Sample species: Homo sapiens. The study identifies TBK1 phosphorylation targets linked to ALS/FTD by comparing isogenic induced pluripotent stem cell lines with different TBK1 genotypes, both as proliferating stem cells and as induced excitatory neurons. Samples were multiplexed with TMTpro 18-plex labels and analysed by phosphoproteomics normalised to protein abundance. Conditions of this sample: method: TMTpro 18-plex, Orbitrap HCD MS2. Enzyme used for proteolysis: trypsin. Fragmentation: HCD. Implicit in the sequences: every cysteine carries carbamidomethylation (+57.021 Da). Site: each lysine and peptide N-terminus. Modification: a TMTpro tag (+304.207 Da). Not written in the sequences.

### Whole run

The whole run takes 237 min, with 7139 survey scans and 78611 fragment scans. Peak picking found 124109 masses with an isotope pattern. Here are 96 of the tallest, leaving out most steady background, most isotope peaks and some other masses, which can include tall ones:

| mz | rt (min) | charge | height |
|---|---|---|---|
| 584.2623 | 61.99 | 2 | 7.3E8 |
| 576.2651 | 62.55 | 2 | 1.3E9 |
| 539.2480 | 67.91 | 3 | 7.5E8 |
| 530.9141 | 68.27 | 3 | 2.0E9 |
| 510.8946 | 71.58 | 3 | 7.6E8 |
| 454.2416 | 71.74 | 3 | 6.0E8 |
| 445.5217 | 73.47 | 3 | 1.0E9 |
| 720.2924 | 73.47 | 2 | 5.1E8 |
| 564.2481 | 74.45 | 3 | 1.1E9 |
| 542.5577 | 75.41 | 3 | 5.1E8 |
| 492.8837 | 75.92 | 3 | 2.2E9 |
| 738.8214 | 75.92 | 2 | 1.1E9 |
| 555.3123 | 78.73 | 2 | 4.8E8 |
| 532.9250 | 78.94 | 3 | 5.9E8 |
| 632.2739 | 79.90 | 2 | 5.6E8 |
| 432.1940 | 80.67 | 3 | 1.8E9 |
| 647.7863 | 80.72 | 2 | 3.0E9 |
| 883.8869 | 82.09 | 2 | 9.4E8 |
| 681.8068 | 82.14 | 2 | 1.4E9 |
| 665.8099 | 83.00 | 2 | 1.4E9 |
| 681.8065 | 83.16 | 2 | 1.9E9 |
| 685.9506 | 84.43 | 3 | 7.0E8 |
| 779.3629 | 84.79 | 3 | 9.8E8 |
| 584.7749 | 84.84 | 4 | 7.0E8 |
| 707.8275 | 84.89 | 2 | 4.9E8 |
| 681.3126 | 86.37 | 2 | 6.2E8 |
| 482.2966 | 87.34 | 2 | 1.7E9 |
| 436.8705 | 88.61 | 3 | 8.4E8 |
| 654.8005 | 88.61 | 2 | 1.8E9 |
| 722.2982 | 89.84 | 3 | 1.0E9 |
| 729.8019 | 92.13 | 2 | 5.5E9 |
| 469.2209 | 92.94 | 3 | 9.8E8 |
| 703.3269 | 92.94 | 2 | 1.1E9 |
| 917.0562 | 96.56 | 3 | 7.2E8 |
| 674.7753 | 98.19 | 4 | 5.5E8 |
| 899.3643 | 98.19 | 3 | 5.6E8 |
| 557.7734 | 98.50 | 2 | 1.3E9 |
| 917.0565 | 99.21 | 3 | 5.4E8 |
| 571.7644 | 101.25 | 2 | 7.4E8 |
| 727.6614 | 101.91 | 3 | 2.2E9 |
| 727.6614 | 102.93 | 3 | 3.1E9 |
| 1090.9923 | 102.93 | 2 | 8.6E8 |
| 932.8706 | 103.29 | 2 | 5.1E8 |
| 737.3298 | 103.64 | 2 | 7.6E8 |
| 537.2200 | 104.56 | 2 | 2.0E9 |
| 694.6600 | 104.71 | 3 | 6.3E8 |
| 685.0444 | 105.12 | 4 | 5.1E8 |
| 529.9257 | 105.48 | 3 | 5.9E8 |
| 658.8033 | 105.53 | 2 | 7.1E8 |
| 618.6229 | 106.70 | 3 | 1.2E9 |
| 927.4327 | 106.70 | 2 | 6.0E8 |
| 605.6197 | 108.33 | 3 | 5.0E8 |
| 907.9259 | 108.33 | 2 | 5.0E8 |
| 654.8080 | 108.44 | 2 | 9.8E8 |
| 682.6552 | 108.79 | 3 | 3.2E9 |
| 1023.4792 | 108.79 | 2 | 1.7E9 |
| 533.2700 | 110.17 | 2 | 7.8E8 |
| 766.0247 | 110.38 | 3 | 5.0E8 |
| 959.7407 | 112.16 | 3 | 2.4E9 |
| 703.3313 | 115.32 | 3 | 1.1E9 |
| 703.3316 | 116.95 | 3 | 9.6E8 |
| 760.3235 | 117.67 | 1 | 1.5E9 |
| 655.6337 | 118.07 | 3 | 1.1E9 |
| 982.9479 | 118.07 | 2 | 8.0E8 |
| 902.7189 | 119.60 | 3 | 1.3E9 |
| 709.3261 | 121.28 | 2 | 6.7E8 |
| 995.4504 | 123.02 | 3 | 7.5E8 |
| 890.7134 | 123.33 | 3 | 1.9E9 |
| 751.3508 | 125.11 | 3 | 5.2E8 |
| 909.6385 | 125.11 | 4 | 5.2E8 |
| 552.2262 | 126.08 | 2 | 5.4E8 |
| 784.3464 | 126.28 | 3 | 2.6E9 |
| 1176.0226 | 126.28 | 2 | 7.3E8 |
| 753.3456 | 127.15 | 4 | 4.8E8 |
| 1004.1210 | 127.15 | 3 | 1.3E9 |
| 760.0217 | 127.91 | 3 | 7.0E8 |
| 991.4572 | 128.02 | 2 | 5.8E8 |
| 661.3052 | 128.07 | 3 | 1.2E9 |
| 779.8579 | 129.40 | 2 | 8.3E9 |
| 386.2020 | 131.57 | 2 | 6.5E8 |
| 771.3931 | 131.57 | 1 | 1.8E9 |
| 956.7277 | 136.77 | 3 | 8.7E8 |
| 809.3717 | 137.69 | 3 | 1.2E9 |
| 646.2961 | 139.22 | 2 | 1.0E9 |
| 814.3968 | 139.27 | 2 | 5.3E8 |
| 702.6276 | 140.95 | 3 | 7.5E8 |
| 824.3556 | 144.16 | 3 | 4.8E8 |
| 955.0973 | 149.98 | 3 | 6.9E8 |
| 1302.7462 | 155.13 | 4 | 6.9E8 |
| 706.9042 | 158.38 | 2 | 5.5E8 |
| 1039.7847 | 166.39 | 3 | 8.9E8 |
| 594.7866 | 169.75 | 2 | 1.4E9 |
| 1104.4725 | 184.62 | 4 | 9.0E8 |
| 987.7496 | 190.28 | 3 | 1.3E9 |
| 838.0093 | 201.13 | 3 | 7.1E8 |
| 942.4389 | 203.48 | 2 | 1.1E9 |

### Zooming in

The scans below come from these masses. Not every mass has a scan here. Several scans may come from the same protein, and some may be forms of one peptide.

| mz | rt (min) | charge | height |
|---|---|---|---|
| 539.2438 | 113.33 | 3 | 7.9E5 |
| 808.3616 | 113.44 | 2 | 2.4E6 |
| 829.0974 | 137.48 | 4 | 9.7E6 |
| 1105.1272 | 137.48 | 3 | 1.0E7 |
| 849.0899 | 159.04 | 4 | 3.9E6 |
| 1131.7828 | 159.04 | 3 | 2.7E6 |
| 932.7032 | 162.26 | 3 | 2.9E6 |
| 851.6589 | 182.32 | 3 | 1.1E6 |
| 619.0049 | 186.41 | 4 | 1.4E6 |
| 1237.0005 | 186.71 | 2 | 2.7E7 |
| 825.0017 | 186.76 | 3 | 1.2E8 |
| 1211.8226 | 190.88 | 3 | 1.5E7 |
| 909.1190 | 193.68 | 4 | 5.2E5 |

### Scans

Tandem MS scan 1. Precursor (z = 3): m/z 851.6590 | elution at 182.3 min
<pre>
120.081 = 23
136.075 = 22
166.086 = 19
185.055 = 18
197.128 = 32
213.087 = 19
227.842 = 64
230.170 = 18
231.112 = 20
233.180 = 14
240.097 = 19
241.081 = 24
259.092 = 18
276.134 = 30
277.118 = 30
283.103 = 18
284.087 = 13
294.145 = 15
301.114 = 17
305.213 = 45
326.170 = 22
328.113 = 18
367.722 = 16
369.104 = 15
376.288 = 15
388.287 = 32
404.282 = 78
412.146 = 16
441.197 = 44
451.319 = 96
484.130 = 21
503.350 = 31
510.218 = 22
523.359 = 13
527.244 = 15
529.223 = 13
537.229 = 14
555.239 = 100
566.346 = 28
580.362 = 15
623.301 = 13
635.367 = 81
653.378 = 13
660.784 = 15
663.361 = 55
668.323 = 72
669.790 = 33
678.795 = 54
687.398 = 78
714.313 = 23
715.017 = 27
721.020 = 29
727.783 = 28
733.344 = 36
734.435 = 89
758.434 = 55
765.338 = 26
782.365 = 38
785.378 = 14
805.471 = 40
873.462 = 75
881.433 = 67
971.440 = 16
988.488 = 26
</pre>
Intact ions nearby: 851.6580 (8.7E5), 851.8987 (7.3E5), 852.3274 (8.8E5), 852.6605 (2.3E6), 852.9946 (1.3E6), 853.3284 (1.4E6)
Peptide: VVS[Phospho]DADDS[Phospho]DS[Phospho]DAVS[Phospho]DK (confident)
Ions assigned:
451.319,y1
566.346,y2
733.344,y3
404.282,b1
503.350,b2
785.378,b4
971.440,b6
635.367,y3-H3PO4
734.435,y4-H3PO4
367.722,y4-H3PO4++
805.471,y5-H3PO4
687.398,b4-H3PO4
758.434,b5-H3PO4
873.462,b6-H3PO4
988.488,b7-H3PO4
376.288,a1
305.213,whole tag

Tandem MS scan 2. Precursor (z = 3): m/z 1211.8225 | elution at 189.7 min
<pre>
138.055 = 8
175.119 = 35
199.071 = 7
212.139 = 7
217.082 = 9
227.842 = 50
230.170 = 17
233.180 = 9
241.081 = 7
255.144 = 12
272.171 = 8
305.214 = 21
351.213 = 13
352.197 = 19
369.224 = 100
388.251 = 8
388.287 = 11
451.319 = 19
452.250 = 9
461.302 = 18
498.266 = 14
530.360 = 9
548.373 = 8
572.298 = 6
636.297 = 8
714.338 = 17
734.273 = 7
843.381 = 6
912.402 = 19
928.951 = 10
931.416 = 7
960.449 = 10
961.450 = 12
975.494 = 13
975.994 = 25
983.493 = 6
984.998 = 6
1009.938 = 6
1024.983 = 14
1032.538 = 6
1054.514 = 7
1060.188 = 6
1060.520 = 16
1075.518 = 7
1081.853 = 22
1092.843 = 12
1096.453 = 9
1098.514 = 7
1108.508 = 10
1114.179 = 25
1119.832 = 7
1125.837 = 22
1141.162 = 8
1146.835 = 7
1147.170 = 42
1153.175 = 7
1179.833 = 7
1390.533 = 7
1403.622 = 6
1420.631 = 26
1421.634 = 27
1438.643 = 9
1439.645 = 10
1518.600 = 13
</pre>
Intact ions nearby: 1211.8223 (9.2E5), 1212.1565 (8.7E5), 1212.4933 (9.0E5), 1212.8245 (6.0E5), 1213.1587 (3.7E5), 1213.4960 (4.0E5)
Peptide: M[Oxidation]S[Phospho]DS[Phospho]ESEELPKPQVS[Phospho]DS[Phospho]ESEEPPR (possible) / M[Oxidation]S[Phospho]DSES[Phospho]EELPKPQVS[Phospho]DS[Phospho]ESEEPPR (possible)
Localization is not certain.
Ions assigned (first sequence):
175.119,y1
272.171,y2
369.224,y3
498.266,y4
714.338,y6
843.381,y7
452.250,b1
734.273,b3
255.144,y2-NH3
351.213,y3-H2O
352.197,y3-NH3
912.402,y8-H3PO4
1518.600,y13-H3PO4
636.297,b3-H3PO4
1390.533,b9-H3PO4
960.449,b11-H3PO4++
305.214,whole tag

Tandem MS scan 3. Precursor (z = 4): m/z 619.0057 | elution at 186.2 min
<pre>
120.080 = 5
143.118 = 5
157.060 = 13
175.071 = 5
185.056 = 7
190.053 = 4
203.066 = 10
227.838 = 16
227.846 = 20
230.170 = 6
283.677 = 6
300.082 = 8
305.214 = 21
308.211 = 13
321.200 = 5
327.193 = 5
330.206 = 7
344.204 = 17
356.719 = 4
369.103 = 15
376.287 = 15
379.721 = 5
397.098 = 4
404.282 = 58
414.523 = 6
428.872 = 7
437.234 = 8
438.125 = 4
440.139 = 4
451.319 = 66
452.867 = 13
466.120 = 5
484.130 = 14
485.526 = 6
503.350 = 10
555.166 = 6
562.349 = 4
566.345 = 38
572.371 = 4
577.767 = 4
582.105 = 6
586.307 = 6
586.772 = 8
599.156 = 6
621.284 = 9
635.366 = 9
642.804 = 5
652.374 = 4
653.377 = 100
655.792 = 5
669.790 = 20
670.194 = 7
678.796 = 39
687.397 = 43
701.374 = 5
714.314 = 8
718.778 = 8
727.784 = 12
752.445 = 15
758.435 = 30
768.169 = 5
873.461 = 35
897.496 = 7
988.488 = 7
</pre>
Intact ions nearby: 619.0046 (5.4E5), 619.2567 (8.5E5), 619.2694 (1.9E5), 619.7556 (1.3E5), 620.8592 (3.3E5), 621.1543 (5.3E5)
Relative to scan 1, this peptide measures about 79.96 Da lighter. Shared peaks include that scan's b1, b2, y1 and y2. Moved by the same mass: that scan's y3 to 653.377.
Peptide: VVS[Phospho]DADDS[Phospho]DS[Phospho]DAVSDK (confident)
Ions assigned:
451.319,y1
566.345,y2
283.677,y2++
653.377,y3
327.193,y3++
752.445,y4
404.282,b1
503.350,b2
635.366,y3-H2O
572.371,b3-H3PO4
687.397,b4-H3PO4
758.435,b5-H3PO4
873.461,b6-H3PO4
988.488,b7-H3PO4
376.287,a1
175.071,int SD-CO
185.056,int SD-H2O
203.066,int SD
305.214,whole tag

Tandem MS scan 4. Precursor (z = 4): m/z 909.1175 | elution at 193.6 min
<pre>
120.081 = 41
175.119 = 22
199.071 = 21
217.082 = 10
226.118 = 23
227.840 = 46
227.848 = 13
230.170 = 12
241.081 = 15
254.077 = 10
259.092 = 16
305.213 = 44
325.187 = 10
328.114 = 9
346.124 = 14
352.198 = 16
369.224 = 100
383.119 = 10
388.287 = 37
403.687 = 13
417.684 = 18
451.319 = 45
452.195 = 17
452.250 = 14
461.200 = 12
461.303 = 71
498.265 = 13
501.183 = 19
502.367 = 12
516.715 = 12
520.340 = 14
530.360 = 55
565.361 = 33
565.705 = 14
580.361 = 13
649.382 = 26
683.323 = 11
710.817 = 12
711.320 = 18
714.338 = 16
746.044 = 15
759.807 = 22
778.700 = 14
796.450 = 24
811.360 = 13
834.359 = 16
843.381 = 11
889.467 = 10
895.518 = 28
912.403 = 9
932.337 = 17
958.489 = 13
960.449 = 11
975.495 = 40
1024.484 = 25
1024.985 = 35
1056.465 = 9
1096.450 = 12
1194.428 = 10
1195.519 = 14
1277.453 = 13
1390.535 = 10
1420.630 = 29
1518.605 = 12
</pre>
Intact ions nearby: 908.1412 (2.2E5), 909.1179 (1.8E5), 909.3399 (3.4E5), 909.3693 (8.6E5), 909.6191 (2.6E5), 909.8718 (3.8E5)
Peptide: M[Oxidation]S[Phospho]DS[Phospho]ESEELPKPQVS[Phospho]DS[Phospho]ESEEPPR (likely) / M[Oxidation]S[Phospho]DSES[Phospho]EELPKPQVS[Phospho]DS[Phospho]ESEEPPR (unlikely)
Localization is not certain.
Ions assigned (first sequence):
175.119,y1
369.224,y3
498.265,y4
714.338,y6
843.381,y7
452.250,b1
352.198,y3-NH3
912.403,y8-H3PO4
1194.428,y10-H3PO4
1518.605,y13-H3PO4
759.807,y13-H3PO4++
1024.484,y15-H3PO4++
932.337,b5-H3PO4
1277.453,b8-H3PO4
1390.535,b9-H3PO4
960.449,b11-H3PO4++
325.187,int PQV
328.114,int ESE-H2O
346.124,int ESE
305.213,whole tag
1024.985,y15-H3PO4++ isotope

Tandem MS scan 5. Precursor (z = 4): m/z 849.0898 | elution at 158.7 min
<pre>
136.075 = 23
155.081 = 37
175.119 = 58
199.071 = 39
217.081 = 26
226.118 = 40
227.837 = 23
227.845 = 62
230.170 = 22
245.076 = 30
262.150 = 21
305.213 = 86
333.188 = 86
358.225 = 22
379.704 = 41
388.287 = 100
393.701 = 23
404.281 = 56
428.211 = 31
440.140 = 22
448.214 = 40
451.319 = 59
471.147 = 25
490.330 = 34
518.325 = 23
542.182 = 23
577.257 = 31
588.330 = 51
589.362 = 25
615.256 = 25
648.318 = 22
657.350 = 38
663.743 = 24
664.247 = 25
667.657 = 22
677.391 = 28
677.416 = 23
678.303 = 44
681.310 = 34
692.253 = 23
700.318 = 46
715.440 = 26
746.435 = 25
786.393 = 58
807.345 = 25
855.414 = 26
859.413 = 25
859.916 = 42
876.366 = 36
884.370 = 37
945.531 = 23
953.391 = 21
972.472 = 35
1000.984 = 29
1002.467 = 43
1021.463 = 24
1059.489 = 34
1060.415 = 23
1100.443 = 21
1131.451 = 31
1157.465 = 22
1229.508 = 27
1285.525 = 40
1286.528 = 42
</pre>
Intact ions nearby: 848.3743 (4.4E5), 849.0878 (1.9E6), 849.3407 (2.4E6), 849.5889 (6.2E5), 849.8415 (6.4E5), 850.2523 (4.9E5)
Peptide: VS[Phospho]DS[Phospho]ESEGPQKGPAS[Phospho]DS[Phospho]ETEDASR (likely) / VS[Phospho]DSES[Phospho]EGPQKGPAS[Phospho]DS[Phospho]ETEDASR (unlikely)
Localization is not certain.
Ions assigned (first sequence):
175.119,y1
262.150,y2
333.188,y3
448.214,y4
577.257,y5
678.303,y6
807.345,y7
404.281,b1
876.366,y8-H3PO4
663.743,y12-H3PO4++
692.253,y13-H3PO4++
588.330,b3-H3PO4
884.370,b5-H3PO4
1100.443,b7-H3PO4
1157.465,b8-H3PO4
226.118,int GPA
715.440,int GPQK
305.213,whole tag
664.247,y12-H3PO4++ isotope

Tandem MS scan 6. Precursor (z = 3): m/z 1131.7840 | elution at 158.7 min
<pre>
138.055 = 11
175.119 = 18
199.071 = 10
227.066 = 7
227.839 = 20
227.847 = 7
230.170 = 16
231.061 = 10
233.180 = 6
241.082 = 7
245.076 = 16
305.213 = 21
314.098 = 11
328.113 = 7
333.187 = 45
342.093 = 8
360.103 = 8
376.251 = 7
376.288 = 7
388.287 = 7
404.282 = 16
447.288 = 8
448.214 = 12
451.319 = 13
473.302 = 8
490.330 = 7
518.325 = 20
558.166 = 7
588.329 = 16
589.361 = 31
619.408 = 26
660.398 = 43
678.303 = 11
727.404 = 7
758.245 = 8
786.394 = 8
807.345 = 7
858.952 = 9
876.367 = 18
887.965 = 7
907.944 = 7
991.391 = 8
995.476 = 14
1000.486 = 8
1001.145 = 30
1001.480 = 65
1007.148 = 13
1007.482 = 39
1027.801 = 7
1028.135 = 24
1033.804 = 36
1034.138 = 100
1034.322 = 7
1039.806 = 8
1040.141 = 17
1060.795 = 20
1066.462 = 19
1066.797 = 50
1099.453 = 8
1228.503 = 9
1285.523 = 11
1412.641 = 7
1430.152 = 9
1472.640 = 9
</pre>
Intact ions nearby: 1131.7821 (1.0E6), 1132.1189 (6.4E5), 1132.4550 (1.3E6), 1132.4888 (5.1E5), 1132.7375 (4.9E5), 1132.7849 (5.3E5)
Peptide: VS[Phospho]DSES[Phospho]EGPQKGPAS[Phospho]DS[Phospho]ETEDASR (possible) / VS[Phospho]DS[Phospho]ESEGPQKGPAS[Phospho]DS[Phospho]ETEDASR (unlikely)
Localization is not certain.
Ions assigned (first sequence):
175.119,y1
333.187,y3
448.214,y4
678.303,y6
807.345,y7
404.282,b1
876.367,y8-H3PO4
991.391,y9-H3PO4
473.302,b2-H3PO4
588.329,b3-H3PO4
907.944,b11-H3PO4++
376.288,a1
305.213,whole tag

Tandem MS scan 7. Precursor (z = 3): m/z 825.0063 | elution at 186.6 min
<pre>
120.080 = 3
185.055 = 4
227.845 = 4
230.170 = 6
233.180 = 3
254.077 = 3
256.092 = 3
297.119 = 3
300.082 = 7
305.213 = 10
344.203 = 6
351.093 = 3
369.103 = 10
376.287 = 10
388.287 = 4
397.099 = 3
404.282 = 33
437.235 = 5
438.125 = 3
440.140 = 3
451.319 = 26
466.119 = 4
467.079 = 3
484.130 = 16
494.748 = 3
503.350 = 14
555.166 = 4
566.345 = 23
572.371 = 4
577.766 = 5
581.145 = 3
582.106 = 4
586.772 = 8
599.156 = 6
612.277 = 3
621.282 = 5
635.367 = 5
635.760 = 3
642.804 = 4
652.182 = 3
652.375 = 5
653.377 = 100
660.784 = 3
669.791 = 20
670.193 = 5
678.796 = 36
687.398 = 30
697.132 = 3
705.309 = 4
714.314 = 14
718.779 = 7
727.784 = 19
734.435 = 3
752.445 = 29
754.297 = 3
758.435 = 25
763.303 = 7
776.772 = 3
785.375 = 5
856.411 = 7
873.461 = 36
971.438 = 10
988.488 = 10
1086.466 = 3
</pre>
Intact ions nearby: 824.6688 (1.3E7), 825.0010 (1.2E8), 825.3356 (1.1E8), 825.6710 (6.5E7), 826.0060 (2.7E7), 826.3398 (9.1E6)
Same neutral mass as scan 3, in a different charge state and at about the same time. Shared peaks include that scan's b1, b2, y1, y2, y3 and y4.
Peptide: VVS[Phospho]DADDS[Phospho]DS[Phospho]DAVSDK (confident)
Ions assigned:
451.319,y1
566.345,y2
653.377,y3
752.445,y4
404.282,b1
503.350,b2
785.375,b4
856.411,b5
971.438,b6
1086.466,b7
635.367,y3-H2O
734.435,y4-H2O
572.371,b3-H3PO4
687.398,b4-H3PO4
758.435,b5-H3PO4
873.461,b6-H3PO4
988.488,b7-H3PO4
376.287,a1
305.213,whole tag

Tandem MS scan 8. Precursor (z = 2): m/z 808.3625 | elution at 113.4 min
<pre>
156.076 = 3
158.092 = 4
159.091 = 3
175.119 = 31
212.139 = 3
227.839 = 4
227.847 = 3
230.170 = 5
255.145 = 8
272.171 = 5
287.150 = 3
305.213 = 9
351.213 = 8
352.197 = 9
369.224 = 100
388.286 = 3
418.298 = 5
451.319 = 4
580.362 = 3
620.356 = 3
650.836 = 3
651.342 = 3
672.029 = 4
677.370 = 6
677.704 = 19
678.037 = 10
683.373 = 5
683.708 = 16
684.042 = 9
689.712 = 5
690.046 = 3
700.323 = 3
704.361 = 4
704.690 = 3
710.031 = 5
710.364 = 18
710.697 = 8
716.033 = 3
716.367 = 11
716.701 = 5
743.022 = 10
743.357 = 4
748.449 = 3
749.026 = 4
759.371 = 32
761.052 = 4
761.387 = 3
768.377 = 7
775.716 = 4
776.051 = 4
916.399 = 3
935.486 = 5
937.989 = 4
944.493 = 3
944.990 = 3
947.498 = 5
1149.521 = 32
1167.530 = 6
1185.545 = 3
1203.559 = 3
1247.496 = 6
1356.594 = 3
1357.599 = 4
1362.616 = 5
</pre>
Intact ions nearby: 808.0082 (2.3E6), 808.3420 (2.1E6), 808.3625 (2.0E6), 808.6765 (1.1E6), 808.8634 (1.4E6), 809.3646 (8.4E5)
Peptide: ISDS[Phospho]ESEDPPR (probable) / IS[Phospho]DSESEDPPR (unlikely)
Localization is not certain.
Ions assigned (first sequence):
175.119,y1
272.171,y2
369.224,y3
700.323,y6
418.298,b1
620.356,b3
916.399,b5
1247.496,b8
158.092,y1-NH3
255.145,y2-NH3
351.213,y3-H2O
352.197,y3-NH3
1149.521,b8-H3PO4
759.371,parent-H3PO4++
305.213,whole tag

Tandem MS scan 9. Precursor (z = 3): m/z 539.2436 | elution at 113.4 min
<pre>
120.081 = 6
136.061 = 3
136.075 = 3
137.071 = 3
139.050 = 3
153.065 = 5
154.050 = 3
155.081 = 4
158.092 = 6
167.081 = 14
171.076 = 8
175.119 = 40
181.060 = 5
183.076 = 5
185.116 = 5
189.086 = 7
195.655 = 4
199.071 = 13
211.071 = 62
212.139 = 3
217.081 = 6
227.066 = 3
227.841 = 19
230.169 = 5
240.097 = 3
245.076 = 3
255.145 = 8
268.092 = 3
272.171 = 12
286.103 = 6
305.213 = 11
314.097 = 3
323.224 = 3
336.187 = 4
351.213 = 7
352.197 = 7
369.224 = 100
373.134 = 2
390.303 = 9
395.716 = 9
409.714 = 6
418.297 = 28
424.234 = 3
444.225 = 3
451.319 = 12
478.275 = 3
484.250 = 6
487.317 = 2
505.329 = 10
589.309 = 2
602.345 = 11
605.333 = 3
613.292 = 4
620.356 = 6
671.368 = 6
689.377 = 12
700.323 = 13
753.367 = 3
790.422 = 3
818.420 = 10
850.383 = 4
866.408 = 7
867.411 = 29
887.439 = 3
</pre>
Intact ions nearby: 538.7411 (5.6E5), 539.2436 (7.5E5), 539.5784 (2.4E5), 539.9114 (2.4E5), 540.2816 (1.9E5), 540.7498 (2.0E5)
The same neutral mass as scan 8, at another charge and at about the same time. Recurring here: scan 8's b1, b3, y1, y2, y3 and y6.
Peptide: ISDS[Phospho]ESEDPPR (confident)
Ions assigned:
175.119,y1
272.171,y2
369.224,y3
185.116,y3++
484.250,y4
613.292,y5
700.323,y6
418.297,b1
505.329,b2
620.356,b3
158.092,y1-NH3
255.145,y2-NH3
351.213,y3-H2O
352.197,y3-NH3
487.317,b2-H2O
602.345,b3-H2O
689.377,b4-H3PO4
818.420,b5-H3PO4
390.303,a1
189.086,int ES-CO
199.071,int ES-H2O
217.081,int ES
227.066,int ED-H2O
245.076,int ED
305.213,whole tag

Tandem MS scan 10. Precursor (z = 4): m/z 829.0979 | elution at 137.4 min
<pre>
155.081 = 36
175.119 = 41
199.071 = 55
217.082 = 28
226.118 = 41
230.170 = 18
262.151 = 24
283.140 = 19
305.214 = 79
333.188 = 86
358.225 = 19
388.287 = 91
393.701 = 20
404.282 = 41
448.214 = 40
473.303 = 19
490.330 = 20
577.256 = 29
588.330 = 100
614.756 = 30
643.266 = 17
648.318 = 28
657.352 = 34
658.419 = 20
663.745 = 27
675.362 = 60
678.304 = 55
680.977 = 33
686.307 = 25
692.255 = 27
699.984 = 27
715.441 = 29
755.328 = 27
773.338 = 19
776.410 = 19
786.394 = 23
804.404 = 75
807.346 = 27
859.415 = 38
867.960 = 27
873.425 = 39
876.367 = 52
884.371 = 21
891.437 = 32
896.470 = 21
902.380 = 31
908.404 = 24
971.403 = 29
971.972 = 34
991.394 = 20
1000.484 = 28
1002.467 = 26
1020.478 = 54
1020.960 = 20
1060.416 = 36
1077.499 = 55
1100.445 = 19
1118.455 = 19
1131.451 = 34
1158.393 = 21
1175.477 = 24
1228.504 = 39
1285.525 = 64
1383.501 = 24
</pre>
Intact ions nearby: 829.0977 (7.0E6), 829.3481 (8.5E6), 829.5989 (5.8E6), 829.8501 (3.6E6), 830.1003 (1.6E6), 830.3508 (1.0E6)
Peptide: VS[Phospho]DSESEGPQKGPAS[Phospho]DS[Phospho]ETEDASR (confident)
Ions assigned:
175.119,y1
262.151,y2
333.188,y3
448.214,y4
577.256,y5
678.304,y6
807.346,y7
404.282,b1
686.307,b3
773.338,b4
902.380,b5
1118.455,b7
1175.477,b8
876.367,y8-H3PO4
991.394,y9-H3PO4
1158.393,y10-H3PO4
663.745,y12-H3PO4++
1383.501,y13-H3PO4
692.255,y13-H3PO4++
908.404,y14-H3PO4++
1020.960,y16-H3PO4++
473.303,b2-H3PO4
588.330,b3-H3PO4
675.362,b4-H3PO4
755.328,b4-H2O
804.404,b5-H3PO4
884.371,b5-H2O
891.437,b6-H3PO4
971.403,b6-H2O
1020.478,b7-H3PO4
1100.445,b7-H2O
1077.499,b8-H3PO4
867.960,b11-H3PO4++
896.470,b12-H3PO4++
155.081,int GP
199.071,int SE-H2O
217.082,int SE
226.118,int PQ
283.140,int GPQ
490.330,int KG
658.419,int PQK
715.441,int GPQK
305.214,whole tag

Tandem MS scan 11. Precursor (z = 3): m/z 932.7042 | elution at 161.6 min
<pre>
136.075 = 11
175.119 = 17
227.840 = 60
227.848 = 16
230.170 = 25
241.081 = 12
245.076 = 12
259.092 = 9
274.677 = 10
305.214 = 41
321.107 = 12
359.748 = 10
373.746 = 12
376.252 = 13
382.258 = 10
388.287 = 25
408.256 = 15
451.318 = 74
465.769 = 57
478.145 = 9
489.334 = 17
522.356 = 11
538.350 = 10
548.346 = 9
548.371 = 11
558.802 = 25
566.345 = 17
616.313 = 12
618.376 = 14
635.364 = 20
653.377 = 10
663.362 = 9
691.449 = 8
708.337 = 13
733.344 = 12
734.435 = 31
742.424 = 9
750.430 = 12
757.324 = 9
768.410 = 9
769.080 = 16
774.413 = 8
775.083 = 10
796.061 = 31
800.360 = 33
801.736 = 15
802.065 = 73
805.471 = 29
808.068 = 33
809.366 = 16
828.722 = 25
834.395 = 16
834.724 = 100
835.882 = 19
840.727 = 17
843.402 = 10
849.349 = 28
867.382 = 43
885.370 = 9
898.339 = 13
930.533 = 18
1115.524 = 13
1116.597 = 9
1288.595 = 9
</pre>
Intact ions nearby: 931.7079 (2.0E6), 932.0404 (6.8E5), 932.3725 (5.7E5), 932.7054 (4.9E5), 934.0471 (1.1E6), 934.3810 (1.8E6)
Compared with scan 1, this peptide measures about 243.14 Da heavier. The peaks in common include scan 1's y1, y2 and y3.
Peptide: SRVVS[Phospho]DADDS[Phospho]DS[Phospho]DAVS[Phospho]DK (confident)
Ions assigned:
451.318,y1
566.345,y2
733.344,y3
548.346,b2
274.677,b2++
373.746,b4++
635.364,y3-H3PO4
734.435,y4-H3PO4
805.471,y5-H3PO4
408.256,b5-H3PO4++
930.533,b6-H3PO4
465.769,b6-H3PO4++
1116.597,b8-H3PO4
558.802,b8-H3PO4++
616.313,b9-H3PO4++
757.324,b11-H3PO4++
898.339,b13-H3PO4++
305.214,whole tag

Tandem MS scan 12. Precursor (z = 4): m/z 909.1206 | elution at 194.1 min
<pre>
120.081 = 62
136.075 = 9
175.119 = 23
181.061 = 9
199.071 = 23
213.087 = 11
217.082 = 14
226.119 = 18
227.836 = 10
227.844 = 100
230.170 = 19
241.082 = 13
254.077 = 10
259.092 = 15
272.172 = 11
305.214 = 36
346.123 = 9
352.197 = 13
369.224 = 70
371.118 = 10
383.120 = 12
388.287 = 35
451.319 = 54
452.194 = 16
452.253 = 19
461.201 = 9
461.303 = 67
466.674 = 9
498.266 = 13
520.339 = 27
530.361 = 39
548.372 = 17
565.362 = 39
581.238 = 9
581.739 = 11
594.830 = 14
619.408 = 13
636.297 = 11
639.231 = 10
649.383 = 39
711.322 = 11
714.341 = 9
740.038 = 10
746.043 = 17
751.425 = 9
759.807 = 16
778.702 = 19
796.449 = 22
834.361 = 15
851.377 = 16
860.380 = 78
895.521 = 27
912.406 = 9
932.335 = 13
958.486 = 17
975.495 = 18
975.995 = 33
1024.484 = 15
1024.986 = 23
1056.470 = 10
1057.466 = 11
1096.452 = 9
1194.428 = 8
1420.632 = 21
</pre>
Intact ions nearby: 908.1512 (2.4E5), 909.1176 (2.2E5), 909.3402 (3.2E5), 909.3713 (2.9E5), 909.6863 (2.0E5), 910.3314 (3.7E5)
Peptide: M[Oxidation]S[Phospho]DS[Phospho]ESEELPKPQVS[Phospho]DS[Phospho]ESEEPPR (probable) / M[Oxidation]S[Phospho]DS[Phospho]ESEELPKPQVS[Phospho]DSES[Phospho]EEPPR (unlikely)
Localization is not certain.
Ions assigned (first sequence):
175.119,y1
272.172,y2
369.224,y3
498.266,y4
714.341,y6
452.253,b1
352.197,y3-NH3
912.406,y8-H3PO4
1194.428,y10-H3PO4
759.807,y13-H3PO4++
1024.484,y15-H3PO4++
636.297,b3-H3PO4
932.335,b5-H3PO4
305.214,whole tag
1024.986,y15-H3PO4++ isotope

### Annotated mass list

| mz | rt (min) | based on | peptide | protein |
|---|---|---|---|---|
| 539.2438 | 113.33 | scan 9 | ISDS[Phospho]ESEDPPR | IWS1 |
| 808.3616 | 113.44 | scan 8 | ISDS[Phospho]ESEDPPR (site uncertain) | IWS1 |
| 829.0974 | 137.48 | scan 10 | VS[Phospho]DSESEGPQKGPAS[Phospho]DS[Phospho]ETEDASR | IWS1 |
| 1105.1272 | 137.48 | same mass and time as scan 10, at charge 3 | VS[Phospho]DSESEGPQKGPAS[Phospho]DS[Phospho]ETEDASR | IWS1 |
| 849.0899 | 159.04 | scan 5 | VS[Phospho]DS[Phospho]ESEGPQKGPAS[Phospho]DS[Phospho]ETEDASR (site uncertain) | IWS1 |
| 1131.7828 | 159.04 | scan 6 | VS[Phospho]DSES[Phospho]EGPQKGPAS[Phospho]DS[Phospho]ETEDASR (uncertain) | IWS1, if the peptide is right |
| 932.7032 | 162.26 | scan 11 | SRVVS[Phospho]DADDS[Phospho]DS[Phospho]DAVS[Phospho]DK | IWS1 |
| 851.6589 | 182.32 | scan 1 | VVS[Phospho]DADDS[Phospho]DS[Phospho]DAVS[Phospho]DK | IWS1 |
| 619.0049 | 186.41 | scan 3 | VVS[Phospho]DADDS[Phospho]DS[Phospho]DAVSDK | IWS1 |
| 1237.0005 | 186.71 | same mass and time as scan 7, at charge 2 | VVS[Phospho]DADDS[Phospho]DS[Phospho]DAVSDK | IWS1 |
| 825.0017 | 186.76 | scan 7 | VVS[Phospho]DADDS[Phospho]DS[Phospho]DAVSDK | IWS1 |
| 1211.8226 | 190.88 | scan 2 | M[Oxidation]S[Phospho]DS[Phospho]ESEELPKPQVS[Phospho]DS[Phospho]ESEEPPR (site uncertain) | IWS1 |
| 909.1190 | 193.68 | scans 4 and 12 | M[Oxidation]S[Phospho]DS[Phospho]ESEELPKPQVS[Phospho]DS[Phospho]ESEEPPR (site uncertain) | IWS1 |

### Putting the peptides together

- Scans 1, 2, 3, 4, 5, 7, 8, 9, 10, 11 and 12: 5 peptides of Protein IWS1 homolog (IWS1, Q96ST2). These scans cover residues 208-231, 247-257, 299-322 and 411-428 of its 819 residues. Scan 6 may belong here too.